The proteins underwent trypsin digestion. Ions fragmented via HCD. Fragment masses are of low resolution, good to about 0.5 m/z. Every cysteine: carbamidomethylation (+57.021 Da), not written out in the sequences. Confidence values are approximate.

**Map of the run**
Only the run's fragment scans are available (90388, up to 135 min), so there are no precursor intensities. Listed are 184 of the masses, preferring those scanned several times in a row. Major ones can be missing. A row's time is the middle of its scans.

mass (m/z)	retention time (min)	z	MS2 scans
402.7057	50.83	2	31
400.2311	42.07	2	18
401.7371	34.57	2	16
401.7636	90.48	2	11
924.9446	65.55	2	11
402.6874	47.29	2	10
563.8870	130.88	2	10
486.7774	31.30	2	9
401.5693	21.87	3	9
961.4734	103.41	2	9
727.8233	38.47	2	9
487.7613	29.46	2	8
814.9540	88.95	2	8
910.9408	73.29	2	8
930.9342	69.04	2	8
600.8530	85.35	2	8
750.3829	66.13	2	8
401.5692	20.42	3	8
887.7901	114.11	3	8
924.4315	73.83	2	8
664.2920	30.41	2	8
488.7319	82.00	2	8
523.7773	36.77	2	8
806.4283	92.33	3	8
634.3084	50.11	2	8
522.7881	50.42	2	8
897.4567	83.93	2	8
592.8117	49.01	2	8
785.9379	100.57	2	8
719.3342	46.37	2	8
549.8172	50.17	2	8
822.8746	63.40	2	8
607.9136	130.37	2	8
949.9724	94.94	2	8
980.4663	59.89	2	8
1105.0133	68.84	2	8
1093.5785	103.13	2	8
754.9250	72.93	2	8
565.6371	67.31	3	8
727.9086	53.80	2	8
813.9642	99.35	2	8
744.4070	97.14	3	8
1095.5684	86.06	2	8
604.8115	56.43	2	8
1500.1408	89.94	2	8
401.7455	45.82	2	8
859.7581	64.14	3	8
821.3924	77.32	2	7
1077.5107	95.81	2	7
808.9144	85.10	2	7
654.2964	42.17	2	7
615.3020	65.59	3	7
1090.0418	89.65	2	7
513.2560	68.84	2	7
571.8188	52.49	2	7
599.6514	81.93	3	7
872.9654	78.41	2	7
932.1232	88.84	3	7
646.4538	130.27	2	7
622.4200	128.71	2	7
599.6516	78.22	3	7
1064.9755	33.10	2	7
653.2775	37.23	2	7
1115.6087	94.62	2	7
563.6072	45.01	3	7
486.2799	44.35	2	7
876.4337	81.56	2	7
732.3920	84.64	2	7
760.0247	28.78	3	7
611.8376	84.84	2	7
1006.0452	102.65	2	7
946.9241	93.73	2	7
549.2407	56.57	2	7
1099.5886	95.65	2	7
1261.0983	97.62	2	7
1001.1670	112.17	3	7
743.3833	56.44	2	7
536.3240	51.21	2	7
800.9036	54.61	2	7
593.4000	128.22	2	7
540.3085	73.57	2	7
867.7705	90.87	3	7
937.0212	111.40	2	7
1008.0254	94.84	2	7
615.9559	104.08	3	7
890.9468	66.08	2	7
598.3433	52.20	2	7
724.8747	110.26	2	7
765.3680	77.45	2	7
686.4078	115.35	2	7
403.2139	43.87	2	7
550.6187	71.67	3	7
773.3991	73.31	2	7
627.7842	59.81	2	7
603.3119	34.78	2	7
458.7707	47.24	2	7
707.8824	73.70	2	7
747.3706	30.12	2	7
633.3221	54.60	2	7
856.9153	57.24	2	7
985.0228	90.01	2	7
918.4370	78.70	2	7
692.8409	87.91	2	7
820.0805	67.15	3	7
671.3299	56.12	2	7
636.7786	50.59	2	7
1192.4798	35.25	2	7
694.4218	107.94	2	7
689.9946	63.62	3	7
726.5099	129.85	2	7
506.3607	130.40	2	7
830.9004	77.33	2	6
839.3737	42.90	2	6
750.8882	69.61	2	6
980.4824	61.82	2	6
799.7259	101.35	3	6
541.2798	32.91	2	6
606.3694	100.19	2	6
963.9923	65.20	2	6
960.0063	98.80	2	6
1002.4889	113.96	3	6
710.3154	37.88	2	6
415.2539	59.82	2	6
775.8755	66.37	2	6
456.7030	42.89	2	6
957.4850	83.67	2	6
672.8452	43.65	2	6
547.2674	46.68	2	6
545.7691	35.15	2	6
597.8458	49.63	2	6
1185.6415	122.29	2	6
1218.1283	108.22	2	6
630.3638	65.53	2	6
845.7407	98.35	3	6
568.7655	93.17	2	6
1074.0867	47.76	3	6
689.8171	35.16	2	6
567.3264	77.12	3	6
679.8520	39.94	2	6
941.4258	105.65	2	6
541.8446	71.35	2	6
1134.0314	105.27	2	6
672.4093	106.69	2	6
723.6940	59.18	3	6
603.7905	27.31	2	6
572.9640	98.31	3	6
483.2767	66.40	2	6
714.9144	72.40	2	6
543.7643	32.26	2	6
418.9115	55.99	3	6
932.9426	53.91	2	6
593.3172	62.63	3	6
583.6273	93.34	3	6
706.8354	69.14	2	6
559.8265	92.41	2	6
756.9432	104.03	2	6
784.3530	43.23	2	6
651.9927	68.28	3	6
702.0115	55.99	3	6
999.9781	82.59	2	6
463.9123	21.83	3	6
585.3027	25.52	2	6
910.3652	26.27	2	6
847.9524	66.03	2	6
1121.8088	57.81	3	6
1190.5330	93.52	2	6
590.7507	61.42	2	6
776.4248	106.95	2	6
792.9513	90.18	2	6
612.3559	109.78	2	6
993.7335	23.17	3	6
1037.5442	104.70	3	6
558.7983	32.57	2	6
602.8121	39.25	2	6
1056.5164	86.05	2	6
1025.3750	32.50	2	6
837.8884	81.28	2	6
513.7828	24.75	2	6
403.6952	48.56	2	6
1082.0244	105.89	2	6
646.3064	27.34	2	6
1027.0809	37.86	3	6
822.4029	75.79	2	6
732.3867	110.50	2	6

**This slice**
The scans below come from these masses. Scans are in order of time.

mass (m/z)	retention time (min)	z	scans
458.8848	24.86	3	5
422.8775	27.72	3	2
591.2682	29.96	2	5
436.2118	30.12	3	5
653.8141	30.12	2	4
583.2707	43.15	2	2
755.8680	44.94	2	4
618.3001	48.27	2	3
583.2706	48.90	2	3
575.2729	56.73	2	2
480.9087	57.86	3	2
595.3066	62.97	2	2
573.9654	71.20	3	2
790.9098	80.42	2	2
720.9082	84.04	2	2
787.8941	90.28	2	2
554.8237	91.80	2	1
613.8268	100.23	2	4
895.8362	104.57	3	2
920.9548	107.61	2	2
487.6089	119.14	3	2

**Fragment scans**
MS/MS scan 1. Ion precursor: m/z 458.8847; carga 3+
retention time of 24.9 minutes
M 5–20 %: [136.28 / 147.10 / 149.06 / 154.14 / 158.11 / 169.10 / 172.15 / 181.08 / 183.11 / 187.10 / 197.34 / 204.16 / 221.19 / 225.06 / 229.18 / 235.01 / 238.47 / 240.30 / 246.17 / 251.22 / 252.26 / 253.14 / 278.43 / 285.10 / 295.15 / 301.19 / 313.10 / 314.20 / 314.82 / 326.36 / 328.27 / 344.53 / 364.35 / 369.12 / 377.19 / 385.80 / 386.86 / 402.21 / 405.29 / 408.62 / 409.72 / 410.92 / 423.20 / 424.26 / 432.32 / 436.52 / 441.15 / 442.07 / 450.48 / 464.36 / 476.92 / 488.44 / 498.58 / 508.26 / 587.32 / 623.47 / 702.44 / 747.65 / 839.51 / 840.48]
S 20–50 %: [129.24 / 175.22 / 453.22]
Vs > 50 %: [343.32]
Assigned peaks: y1 +R (175.22), y2 +A (246.17), y3 +P (343.32), y5 +ED (587.32), y6 +D (702.44), y7 +H (839.51), y8++ +L (476.92), y11++ +GVH (623.47), b2 +EG (187.10), b4 +VH (423.20), y1-NH3 (158.11), y2-NH3 (229.18), y3-NH3 (326.36), b2-H2O (169.10), b4-H2O (405.29), b6-H2O++ (328.27), b7-H2O++ (385.80), b8-H2O++ (450.48), precursor-H2O+++ (453.22), y7 13C (840.48)
First choice: EGVHLHDEDPAR (99%)

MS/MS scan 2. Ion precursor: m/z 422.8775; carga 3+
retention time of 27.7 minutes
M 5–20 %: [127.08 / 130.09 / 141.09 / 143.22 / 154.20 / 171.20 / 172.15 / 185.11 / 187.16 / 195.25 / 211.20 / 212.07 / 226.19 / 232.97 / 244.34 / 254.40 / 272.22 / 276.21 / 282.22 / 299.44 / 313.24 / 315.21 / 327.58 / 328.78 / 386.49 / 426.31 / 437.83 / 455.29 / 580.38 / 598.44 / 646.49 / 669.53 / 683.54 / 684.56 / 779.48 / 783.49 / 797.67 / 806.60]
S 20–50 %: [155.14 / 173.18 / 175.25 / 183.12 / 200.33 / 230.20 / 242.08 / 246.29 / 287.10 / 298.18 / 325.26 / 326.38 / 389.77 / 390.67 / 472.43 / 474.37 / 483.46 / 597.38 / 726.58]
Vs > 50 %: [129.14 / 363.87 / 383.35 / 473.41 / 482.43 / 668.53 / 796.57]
Assigned peaks: y1 +R (175.25), y2 +A (246.29), y3 +H (383.35), y4 +V (482.43), y5 +D (597.38), y5++ (299.44), y6 +A (668.53), y7 +Q (796.57), y8++ +I (455.29), b2 +AG (129.14), y5-NH3 (580.38), b3-H2O (226.19), y4 13C (483.46), y6 13C (669.53), y7 13C (797.67)
First choice: AGDNIQADVHAR (99%)

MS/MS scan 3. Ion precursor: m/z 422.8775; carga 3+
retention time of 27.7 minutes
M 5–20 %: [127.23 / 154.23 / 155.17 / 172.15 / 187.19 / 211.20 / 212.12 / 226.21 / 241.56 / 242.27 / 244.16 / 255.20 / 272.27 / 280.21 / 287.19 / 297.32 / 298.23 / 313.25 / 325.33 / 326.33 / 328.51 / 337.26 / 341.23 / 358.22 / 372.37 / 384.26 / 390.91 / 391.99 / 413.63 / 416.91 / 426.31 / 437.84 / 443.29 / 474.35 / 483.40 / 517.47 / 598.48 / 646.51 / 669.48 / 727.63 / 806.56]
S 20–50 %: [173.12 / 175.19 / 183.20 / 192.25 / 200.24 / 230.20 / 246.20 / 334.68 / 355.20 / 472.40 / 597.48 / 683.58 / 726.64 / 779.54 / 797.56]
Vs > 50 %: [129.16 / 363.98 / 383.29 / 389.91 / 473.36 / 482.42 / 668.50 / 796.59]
Same precursor as scan 2 and at about the same time. The peaks in common include that scan's b2, y1, y2, y3, y4, y5, y6 and y7.
Assigned peaks: y1 +R (175.19), y2 +A (246.20), y3 +H (383.29), y3++ (192.25), y4 +V (482.42), y5 +D (597.48), y6 +A (668.50), y6++ (334.68), y7 +Q (796.59), b2 +AG (129.16), b3 +D (244.16), b4 +N (358.22), b3-H2O (226.21), b4-NH3 (341.23), y3 13C (384.26), y4 13C (483.40), y6 13C (669.48), y7 13C (797.56)
First choice: AGDNIQADVHAR (99%)

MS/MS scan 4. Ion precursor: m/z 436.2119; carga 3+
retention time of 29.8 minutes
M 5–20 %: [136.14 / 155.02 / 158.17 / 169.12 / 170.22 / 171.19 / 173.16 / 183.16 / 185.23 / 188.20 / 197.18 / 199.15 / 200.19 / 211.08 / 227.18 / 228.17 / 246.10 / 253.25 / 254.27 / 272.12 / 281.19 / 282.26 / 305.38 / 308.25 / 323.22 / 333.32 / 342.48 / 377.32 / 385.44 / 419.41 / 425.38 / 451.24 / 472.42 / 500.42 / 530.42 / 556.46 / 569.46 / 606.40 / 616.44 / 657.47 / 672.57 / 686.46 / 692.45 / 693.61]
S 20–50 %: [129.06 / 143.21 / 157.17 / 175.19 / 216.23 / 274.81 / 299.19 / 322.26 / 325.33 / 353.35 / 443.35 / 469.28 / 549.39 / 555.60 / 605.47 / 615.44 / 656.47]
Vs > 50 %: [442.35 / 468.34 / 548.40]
Assigned peaks: y1 +R (175.19), y2 +F (322.26), y3 +E (451.24), y4 +P (548.40), y5 +G (605.47), y6 +S (692.45), b2 +RP (254.27), b3 +V (353.35), b4 +D (468.34), b5 +M(+15.99) (615.44), b5++ (308.25), y1-H2O (157.17), y4-H2O (530.42), a3 (325.33), b4 13C (469.28), y4 13C (549.39), y5 13C (606.40)
First choice: RPVDM(+15.99)SGPEFR (99%)

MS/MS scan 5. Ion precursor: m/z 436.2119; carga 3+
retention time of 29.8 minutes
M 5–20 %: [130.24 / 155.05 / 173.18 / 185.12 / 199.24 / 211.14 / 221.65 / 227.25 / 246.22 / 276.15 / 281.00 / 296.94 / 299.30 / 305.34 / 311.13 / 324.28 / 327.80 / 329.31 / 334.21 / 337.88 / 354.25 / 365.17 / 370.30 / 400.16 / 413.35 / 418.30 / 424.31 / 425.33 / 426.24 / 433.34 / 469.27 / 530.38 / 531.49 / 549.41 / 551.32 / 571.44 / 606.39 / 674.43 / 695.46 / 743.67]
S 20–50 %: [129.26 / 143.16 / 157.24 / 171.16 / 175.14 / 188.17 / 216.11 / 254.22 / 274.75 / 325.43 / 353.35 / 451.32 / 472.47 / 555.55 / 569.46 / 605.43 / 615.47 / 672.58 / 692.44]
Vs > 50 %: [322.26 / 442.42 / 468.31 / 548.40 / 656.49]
Same precursor as scan 4 and at about the same time. The peaks in common include that scan's b4, b5, y1, y2, y3, y4, y5 and y6.
Assigned peaks: y1 +R (175.14), y2 +F (322.26), y3 +E (451.32), y4 +P (548.40), y4++ (274.75), y5 +G (605.43), y6 +S (692.44), b2 +RP (254.22), b3 +V (353.35), b4 +D (468.31), b5 +M(+15.99) (615.47), y1-H2O (157.24), y3-H2O (433.34), y4-H2O (530.38), b4 13C (469.27), y4 13C (549.41), y5 13C (606.39)
First choice: RPVDM(+15.99)SGPEFR (99%)

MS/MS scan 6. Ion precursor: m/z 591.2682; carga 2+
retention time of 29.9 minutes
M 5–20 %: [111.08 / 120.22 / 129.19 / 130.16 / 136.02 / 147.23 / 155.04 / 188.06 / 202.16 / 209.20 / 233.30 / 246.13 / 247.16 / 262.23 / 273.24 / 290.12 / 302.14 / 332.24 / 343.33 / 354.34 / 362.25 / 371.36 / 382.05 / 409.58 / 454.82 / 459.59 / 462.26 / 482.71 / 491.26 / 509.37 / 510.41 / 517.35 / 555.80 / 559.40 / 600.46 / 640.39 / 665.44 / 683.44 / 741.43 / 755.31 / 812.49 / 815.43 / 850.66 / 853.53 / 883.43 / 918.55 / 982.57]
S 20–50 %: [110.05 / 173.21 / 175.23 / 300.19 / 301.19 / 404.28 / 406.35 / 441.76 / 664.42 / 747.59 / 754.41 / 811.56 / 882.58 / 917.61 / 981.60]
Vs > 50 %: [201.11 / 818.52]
Assigned peaks: y1 +R (175.23), y2 +D (290.12), y3 +N (404.28), y4 +L (517.35), y5 +M(+15.99) (664.42), y6 +M(+15.99) (811.56), y6++ (406.35), y7 +A (882.58), y7++ (441.76), y8 +V (981.60), y8++ (491.26), y9++ +E (555.80), b2 +AE (201.11), b3 +V (300.19), b4 +A (371.36), y2-NH3 (273.24), a2 (173.21), a4 (343.33), y6 13C (812.49), y7 13C (883.43), y8 13C (982.57)
First choice: AEVAM(+15.99)M(+15.99)LNDR (99%)

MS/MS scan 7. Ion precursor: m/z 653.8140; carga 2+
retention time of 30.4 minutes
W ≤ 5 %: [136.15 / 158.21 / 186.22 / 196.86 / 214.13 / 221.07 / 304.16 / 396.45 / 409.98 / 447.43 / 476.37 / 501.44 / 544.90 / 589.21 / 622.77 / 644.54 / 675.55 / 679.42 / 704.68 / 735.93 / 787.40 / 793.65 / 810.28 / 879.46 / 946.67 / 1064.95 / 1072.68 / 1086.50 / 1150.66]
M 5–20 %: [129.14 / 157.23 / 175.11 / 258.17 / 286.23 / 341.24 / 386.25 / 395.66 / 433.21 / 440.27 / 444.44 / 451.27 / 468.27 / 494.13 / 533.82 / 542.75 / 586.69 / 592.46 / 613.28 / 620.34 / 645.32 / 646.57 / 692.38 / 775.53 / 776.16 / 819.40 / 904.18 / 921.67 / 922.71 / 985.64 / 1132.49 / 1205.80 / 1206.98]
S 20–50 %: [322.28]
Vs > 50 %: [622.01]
Same neutral mass as scan 4, in a different charge state. Shared peaks include scan 4's b4, y1, y2 and y6.
Assigned peaks: y1 +R (175.11), y2 +F (322.28), y6 (692.38), y10 (1150.66), b4 (468.27), b9 (985.64), b10 +F (1132.49), y1-H2O (157.23), y2-H2O (304.16), y3-H2O (433.21), a1 (129.14), a4 (440.27), y3 or b4-NH3 (451.27)
First choice: RPVDM(+15.99)SGPEFR (99%)

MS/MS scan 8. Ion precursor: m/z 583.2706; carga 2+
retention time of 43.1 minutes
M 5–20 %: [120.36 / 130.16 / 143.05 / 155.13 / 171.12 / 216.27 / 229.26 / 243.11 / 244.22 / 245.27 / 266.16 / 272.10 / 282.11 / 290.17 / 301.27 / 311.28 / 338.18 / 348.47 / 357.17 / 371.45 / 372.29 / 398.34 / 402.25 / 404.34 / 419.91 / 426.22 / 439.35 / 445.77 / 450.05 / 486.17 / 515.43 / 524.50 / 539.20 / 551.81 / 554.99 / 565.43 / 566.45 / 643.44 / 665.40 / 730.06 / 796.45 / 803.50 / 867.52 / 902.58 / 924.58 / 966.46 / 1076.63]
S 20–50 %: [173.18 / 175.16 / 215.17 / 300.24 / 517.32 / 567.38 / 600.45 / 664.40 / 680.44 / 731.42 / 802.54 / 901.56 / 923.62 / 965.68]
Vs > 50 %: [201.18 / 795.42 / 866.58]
Against scan 6, the neutral mass is about 16.00 Da lighter. Recurring here: scan 6's b2, b3, b4, y1, y2, y3, y4 and y5. Shifted by that mass, divided by the ion's charge: scan 6's y6 to 795.42, y6++ to 398.34, y7 to 866.58, y8 to 965.68.
Assigned peaks: y1 +R (175.16), y2 +D (290.17), y3 +N (404.34), y4 +L (517.32), y5 +M(+15.99) (664.40), y6 +M (795.42), y6++ (398.34), y7 +A (866.58), y8 +V (965.68), b2 +AE (201.18), b3 +V (300.24), b4 +A (371.45), y9-H2O (1076.63), b3-H2O (282.11), a2 (173.18), y5 13C (665.40), y6 13C (796.45), y7 13C (867.52)
First choice: AEVAMM(+15.99)LNDR (98%)

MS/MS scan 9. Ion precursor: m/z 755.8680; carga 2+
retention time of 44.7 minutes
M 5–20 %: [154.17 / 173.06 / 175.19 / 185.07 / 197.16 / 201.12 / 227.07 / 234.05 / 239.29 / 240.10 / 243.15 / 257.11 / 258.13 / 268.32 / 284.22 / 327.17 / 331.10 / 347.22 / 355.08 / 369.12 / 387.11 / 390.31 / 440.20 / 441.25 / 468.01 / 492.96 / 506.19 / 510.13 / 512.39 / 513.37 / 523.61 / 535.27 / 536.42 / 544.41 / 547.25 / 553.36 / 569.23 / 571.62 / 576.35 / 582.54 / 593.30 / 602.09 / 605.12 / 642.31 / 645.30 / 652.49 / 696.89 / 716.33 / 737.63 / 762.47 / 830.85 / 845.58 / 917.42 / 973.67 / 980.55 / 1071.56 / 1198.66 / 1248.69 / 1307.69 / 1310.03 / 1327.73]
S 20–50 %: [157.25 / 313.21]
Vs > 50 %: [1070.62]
Assigned peaks: y1 +R (175.19), y4 +GTG (390.31), y5 +Y (553.36), y6 +Y (716.33), y8 +EQ (973.67), y9 +P (1070.62), y10 +Q (1198.66), b2 +AI (185.07), b3 +Q (313.21), b4 +Q (441.25), y5-H2O (535.27), a2 (157.25), y9 13C (1071.56)
First choice: AIQQPEQYYGTGR (99%)

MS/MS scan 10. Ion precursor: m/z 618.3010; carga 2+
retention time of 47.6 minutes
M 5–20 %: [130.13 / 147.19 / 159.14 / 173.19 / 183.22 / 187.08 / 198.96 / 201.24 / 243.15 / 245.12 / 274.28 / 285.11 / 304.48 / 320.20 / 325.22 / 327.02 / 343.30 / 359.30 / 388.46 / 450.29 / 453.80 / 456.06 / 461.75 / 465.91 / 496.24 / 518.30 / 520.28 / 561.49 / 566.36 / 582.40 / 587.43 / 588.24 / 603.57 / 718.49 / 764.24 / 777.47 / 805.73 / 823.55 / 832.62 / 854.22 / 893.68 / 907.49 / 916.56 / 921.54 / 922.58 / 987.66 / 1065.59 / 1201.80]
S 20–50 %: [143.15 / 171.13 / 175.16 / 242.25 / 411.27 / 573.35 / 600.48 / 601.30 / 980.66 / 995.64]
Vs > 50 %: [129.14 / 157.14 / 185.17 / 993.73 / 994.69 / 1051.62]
Assigned peaks: y1 +R (175.16), y2 +V (274.28), y4 +DE (518.30), y7 +EVM(+15.99) (893.68), y8 +S (980.66), y9 +A (1051.62), b2 +AI (185.17), b4 +AS (343.30), b7 +EVM(+15.99) (718.49), b4-H2O (325.22), a2 (157.14)
First choice: AIASEVM(+15.99)DEVR (99%)

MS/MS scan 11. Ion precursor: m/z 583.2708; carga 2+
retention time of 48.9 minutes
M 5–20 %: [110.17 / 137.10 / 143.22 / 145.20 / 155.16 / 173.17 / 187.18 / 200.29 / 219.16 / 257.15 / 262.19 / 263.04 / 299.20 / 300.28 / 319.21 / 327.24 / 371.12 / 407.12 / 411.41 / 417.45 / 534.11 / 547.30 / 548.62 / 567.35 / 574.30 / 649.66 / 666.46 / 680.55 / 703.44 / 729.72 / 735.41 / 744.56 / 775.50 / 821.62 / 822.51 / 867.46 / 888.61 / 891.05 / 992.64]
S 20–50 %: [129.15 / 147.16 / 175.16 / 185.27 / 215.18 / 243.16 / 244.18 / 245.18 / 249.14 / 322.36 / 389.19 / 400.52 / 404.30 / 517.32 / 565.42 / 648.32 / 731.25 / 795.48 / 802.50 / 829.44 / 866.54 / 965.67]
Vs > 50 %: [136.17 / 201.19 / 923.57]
Same precursor as scan 8, but 6 min later. A modification may sit on another residue here, which would move the fragments between the two sites. The peaks in common include that scan's b2, b3, y1, y3, y4, y6, y7 and y8.
Assigned peaks: y1 +R (175.16), y3 +ND (404.30), y4 +L (517.32), y5 +M (648.32), y6 +M(+15.99) (795.48), y7 +A (866.54), y8 +V (965.67), b2 +AE (201.19), b3 +V (300.28), a2 (173.17), precursor-H2O++ (574.30), y7 13C (867.46)
First choice: AEVAM(+15.99)MLNDR (95%) / AEVAMM(+15.99)LNDR (5%)

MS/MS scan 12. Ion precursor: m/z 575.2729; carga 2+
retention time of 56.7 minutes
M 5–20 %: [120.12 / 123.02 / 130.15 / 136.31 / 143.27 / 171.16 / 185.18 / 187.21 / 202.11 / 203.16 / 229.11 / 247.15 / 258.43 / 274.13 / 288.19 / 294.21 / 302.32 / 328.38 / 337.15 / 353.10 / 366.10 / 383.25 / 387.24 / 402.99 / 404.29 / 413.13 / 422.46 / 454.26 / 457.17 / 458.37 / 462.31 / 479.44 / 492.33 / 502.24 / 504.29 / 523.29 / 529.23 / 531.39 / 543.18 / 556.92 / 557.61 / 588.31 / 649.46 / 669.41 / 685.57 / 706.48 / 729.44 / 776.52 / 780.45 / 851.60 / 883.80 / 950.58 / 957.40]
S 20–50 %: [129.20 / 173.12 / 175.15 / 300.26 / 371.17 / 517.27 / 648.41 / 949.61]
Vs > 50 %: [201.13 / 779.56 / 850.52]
Relative to scan 8, the neutral mass is about 16.00 Da lighter. Shared peaks include that scan's b2, b3, b4, y1, y3 and y4. Shifted by that mass: scan 8's y5 to 648.41, y6 to 779.56, y7 to 850.52, y8 to 949.61.
Assigned peaks: y1 +R (175.15), y3 +ND (404.29), y4 +L (517.27), y5 +M (648.41), y6 +M (779.56), y7 +A (850.52), y8 +V (949.61), b2 +AE (201.13), b3 +V (300.26), b4 +A (371.17), b5 +M (502.24), y3-NH3 (387.24), a2 (173.12), y5 13C (649.46), y6 13C (780.45), y7 13C (851.60), y8 13C (950.58)
First choice: AEVAMMLNDR (99%)

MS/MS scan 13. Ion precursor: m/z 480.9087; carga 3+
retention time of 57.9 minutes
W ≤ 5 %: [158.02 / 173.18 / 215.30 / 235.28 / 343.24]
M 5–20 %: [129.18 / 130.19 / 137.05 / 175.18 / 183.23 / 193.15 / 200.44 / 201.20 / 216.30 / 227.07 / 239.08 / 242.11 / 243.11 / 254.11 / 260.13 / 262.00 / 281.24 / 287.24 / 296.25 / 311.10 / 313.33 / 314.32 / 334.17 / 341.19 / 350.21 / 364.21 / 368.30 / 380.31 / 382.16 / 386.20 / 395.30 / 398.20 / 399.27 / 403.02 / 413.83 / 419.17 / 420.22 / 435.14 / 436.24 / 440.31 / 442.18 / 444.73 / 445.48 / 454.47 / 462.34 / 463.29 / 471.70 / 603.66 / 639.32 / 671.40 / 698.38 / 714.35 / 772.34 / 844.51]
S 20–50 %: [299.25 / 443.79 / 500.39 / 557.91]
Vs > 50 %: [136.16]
Assigned peaks: y1 +R (175.18), y4++ +EIR (287.24), y6++ +TD (395.30), y7++ +P (443.79), y8++ +L (500.39), y9++ +D (557.91), y10++ +Y (639.32), b3 +YYD (442.18), y5-NH3 (671.40), b6-H2O++ (368.30), a2 (299.25), imm Y (136.16)
First choice: YYDLPTDEIRR (99%)

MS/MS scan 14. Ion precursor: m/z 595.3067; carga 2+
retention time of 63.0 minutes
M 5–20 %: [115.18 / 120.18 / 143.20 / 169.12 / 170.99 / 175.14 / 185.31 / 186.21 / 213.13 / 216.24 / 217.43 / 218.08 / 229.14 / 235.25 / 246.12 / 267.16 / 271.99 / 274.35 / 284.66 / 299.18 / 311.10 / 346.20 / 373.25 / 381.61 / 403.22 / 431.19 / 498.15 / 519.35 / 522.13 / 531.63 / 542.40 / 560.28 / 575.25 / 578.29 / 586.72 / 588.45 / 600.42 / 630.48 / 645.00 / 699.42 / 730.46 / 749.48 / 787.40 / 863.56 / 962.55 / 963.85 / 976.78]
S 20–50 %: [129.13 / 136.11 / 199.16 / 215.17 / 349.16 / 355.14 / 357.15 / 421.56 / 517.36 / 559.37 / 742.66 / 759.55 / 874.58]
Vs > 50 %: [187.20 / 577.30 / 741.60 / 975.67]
Assigned peaks: y1 +R (175.14), y2 +V (274.35), y4 +NE (517.36), y5 +L (630.48), y6 +E (759.55), y7 +D (874.58), y8 +T (975.67), b2 +TL (215.17), b4 +TD (431.19), b7 +ELN (787.40), b5-H2O (542.40), a2 (187.20), y3 or a4 (403.22), precursor-H2O++ (586.72), y8 13C (976.78)
First choice: TLTDELNEVR (99%)

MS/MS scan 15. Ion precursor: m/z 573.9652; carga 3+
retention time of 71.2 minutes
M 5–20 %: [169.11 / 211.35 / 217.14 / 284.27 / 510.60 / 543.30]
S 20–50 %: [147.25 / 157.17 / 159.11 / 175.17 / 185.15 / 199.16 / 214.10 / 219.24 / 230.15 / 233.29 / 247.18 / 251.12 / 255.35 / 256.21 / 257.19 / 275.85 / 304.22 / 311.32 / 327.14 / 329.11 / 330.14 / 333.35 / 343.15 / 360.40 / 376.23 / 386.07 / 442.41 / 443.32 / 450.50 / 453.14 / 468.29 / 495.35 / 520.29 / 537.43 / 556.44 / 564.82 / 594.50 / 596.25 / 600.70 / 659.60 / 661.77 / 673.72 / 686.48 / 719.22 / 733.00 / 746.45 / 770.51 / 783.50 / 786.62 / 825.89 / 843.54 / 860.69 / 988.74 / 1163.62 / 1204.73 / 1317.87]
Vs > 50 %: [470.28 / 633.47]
Assigned peaks: y1 +R (175.17), y3 +SA (333.35), y4 +H (470.28), y5 +Y (633.47), y6 +L (746.45), y8 +QN (988.74), y10 +DT (1204.73), y11 +I (1317.87), y11++ (659.60), y12++ +F (733.00), b2 +VG (157.17), y7-NH3 or b8-NH3 (843.54), y7 or b8 (860.69)
First choice: VGVFIDTQNLYHSAR (99%)

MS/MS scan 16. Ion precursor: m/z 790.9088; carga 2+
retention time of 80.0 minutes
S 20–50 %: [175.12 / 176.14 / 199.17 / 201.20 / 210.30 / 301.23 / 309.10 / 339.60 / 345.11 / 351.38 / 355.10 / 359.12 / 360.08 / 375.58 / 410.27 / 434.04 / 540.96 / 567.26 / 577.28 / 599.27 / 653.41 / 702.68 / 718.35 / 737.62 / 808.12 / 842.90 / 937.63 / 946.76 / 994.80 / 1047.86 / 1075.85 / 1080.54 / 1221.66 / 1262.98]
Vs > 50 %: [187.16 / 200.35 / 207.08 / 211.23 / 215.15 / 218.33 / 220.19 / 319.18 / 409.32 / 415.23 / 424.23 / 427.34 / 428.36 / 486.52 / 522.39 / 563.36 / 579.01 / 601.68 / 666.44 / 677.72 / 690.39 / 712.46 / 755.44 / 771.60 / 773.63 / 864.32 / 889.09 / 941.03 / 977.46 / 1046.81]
Assigned peaks: y1 +R (175.12), y4 +VIV (486.52), y5 +D (601.68), y7 +AV (771.60), y8 +A (842.90), y10 +GM(+15.99) (1046.81), b2 +AQ (200.35), b3 +T (301.23), y10 13C (1047.86)
First choice: AQTSFGM(+15.99)AAVDVIVR (90%)

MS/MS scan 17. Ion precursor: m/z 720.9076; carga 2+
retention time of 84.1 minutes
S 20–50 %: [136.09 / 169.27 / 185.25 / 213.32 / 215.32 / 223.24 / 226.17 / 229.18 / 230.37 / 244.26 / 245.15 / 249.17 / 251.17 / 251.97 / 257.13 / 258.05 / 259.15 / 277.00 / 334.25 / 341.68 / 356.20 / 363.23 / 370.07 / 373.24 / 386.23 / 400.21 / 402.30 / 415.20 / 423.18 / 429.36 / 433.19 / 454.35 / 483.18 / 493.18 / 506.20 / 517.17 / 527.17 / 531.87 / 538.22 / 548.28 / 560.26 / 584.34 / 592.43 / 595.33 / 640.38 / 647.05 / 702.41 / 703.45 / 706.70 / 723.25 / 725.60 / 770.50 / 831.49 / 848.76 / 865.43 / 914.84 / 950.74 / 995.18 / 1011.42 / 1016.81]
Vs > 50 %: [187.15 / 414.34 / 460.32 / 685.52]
Assigned peaks: y3 +TDK (363.23), y4 +P (460.32), y8 (914.84), b2 +YL (277.00), b3 +H (414.34), b4 +L (527.17), b5 +L (640.38), y2-H2O (244.26), b2-H2O (259.15), a2 (249.17), a3 (386.23)
First choice: YLHLLEVIPTDK (98%)

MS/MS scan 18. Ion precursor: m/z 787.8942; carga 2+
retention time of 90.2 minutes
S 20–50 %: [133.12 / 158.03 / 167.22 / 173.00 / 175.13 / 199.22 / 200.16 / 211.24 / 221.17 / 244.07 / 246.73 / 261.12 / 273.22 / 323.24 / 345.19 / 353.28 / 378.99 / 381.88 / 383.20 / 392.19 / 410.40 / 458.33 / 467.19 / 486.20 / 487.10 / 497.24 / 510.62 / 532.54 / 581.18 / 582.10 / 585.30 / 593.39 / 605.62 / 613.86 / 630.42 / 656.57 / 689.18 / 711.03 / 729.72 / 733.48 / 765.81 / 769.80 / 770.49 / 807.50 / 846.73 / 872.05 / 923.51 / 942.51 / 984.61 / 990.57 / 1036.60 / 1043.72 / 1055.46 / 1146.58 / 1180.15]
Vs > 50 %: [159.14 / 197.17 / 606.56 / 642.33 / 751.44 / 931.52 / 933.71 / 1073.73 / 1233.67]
Assigned peaks: y1 +R (175.13), y3 +AV (345.19), y4 +I (458.33), y5 +F (605.62), y6 +Q (733.48), y7 +L (846.73), y8 +S (933.71), y11 +GNE (1233.67), b6 (642.33)
First choice: (-17.03)-QETGNESLQFIAVR (99%)

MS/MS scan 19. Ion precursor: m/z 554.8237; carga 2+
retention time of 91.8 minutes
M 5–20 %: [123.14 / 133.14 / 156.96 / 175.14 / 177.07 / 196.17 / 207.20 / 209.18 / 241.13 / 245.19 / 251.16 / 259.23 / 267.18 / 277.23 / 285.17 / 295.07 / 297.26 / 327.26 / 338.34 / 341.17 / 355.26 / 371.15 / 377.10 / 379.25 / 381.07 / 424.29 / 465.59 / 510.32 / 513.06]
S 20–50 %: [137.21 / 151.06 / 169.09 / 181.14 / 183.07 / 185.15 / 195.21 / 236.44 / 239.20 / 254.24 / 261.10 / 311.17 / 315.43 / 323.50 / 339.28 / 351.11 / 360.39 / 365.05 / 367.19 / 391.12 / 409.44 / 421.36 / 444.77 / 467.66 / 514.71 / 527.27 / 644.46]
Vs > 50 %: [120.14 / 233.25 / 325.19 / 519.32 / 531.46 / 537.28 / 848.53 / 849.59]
Assigned peaks: y5 (531.46), y6 +I (644.46), y8 +GF (848.53), b2 +FL (261.10), a2 (233.25)
First choice: FLGFIPSSLK (90%)

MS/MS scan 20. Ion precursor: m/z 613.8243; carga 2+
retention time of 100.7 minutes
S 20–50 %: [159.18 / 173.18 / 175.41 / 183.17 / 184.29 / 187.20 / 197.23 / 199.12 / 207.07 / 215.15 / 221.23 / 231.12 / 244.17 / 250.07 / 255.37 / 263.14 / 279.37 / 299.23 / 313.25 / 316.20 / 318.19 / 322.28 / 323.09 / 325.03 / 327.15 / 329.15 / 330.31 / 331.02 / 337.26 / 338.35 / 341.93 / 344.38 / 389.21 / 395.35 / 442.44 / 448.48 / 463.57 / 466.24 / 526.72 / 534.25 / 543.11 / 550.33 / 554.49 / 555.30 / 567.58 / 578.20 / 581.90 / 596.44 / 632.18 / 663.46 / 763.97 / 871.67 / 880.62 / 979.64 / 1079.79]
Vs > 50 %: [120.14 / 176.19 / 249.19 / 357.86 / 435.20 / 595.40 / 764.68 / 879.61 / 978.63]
Assigned peaks: y1 +R (175.41), y3 +FL (435.20), y4 +D (550.33), y5 +L (663.46), y6 +T (764.68), y7 +D (879.61), y8 +V (978.63), y9 +T (1079.79), b2 +FT (249.19), b2-H2O (231.12), a2 (221.23), y7 13C (880.62), y8 13C (979.64)
First choice: FTVDTLDFLR (99%)

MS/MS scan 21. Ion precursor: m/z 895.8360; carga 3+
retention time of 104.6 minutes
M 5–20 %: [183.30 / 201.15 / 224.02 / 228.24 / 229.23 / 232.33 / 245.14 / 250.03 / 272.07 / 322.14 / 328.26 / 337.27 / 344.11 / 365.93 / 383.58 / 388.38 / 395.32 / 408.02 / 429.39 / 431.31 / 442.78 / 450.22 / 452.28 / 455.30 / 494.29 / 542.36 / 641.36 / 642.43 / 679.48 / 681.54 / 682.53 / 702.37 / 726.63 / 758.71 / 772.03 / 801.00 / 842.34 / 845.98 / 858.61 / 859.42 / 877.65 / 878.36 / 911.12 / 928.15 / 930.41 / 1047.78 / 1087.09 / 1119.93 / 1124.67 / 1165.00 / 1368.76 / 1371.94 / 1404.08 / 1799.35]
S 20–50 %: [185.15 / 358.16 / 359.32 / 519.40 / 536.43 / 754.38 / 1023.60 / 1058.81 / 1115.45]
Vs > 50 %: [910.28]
Assigned peaks: y3 +QQR (431.31), y8++ (442.78), y17++ (910.28), y19+++ +LL (682.53), y20++ +A (1058.81), y21++ +I (1115.45), y22++ +V (1165.00), b3 +LDE (358.16), b6 +VIA (641.36), b7 +L (754.38), a2 (201.15), a5 (542.36), b2 or b4++ (229.23)
First choice: LDEVIALLPGAERPTILPLAGDQQR (90%)

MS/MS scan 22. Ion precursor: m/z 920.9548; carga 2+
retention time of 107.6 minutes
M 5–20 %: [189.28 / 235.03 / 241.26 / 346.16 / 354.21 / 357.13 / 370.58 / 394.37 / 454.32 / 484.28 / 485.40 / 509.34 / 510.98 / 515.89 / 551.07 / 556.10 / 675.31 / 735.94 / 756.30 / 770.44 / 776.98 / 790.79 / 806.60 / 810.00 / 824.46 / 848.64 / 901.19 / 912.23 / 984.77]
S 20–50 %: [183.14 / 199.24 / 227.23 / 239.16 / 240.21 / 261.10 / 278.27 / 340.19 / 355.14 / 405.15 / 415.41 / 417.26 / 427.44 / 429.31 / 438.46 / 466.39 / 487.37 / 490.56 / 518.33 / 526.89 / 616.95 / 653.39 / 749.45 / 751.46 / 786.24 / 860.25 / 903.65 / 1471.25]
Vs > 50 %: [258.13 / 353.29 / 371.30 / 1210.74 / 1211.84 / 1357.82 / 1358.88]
Assigned peaks: y6 (770.44), y8 +IT (984.77), y10 +PE (1210.74), y11 +F (1357.82), y12++ +I (735.94), b2 +EQ (258.13), b3 +L (371.30), b4 +I (484.28), b2-H2O (240.21), b3-H2O (353.29), b4-H2O (466.39), precursor-H2O++ (912.23), y10 13C (1211.84), y11 13C (1358.88)
First choice: EQLIFPEITYDMVDK (90%)

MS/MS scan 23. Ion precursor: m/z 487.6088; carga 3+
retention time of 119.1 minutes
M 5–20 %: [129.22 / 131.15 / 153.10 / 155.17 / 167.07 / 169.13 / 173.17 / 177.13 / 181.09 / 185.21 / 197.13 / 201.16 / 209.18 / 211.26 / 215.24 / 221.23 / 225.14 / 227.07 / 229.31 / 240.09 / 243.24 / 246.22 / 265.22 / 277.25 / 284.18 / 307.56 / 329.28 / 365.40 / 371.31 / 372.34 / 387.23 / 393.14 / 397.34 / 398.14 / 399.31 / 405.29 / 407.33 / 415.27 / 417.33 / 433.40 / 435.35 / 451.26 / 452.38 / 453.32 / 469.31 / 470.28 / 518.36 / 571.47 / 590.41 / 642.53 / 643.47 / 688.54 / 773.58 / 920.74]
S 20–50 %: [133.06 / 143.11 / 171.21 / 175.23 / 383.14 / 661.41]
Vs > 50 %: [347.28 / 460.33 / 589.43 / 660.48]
Assigned peaks: y1 +R (175.23), y2 +A (246.22), y3 +T (347.28), y4 +L (460.33), y5 +E (589.43), y6 +A (660.48), y7 +L (773.58), y7++ (387.23), y8 +F (920.74), b2 +AV (171.21), b3 +L (284.18), b6 +EQF (688.54), y3-H2O (329.28), a2 (143.11), y5 13C (590.41), y6 13C (661.41)
First choice: AVLEQFLAELTAR (99%)

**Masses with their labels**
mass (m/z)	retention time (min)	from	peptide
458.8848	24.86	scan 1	EGVHLHDEDPAR
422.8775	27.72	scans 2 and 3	AGDNIQADVHAR
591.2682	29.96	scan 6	AEVAM(+15.99)M(+15.99)LNDR
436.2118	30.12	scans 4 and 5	RPVDM(+15.99)SGPEFR
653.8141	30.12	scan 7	RPVDM(+15.99)SGPEFR
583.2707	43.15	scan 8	AEVAMM(+15.99)LNDR
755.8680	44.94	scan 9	AIQQPEQYYGTGR
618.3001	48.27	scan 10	AIASEVM(+15.99)DEVR
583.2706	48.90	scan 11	AEVAM(+15.99)MLNDR (site uncertain)
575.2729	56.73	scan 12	AEVAMMLNDR
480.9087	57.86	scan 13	YYDLPTDEIRR
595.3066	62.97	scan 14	TLTDELNEVR
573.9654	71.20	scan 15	VGVFIDTQNLYHSAR
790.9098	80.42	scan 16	AQTSFGM(+15.99)AAVDVIVR
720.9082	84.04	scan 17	YLHLLEVIPTDK
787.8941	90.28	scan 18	(-17.03)-QETGNESLQFIAVR
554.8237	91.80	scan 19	FLGFIPSSLK
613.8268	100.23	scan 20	FTVDTLDFLR
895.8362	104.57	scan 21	LDEVIALLPGAERPTILPLAGDQQR
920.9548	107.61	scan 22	EQLIFPEITYDMVDK
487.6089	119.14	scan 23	AVLEQFLAELTAR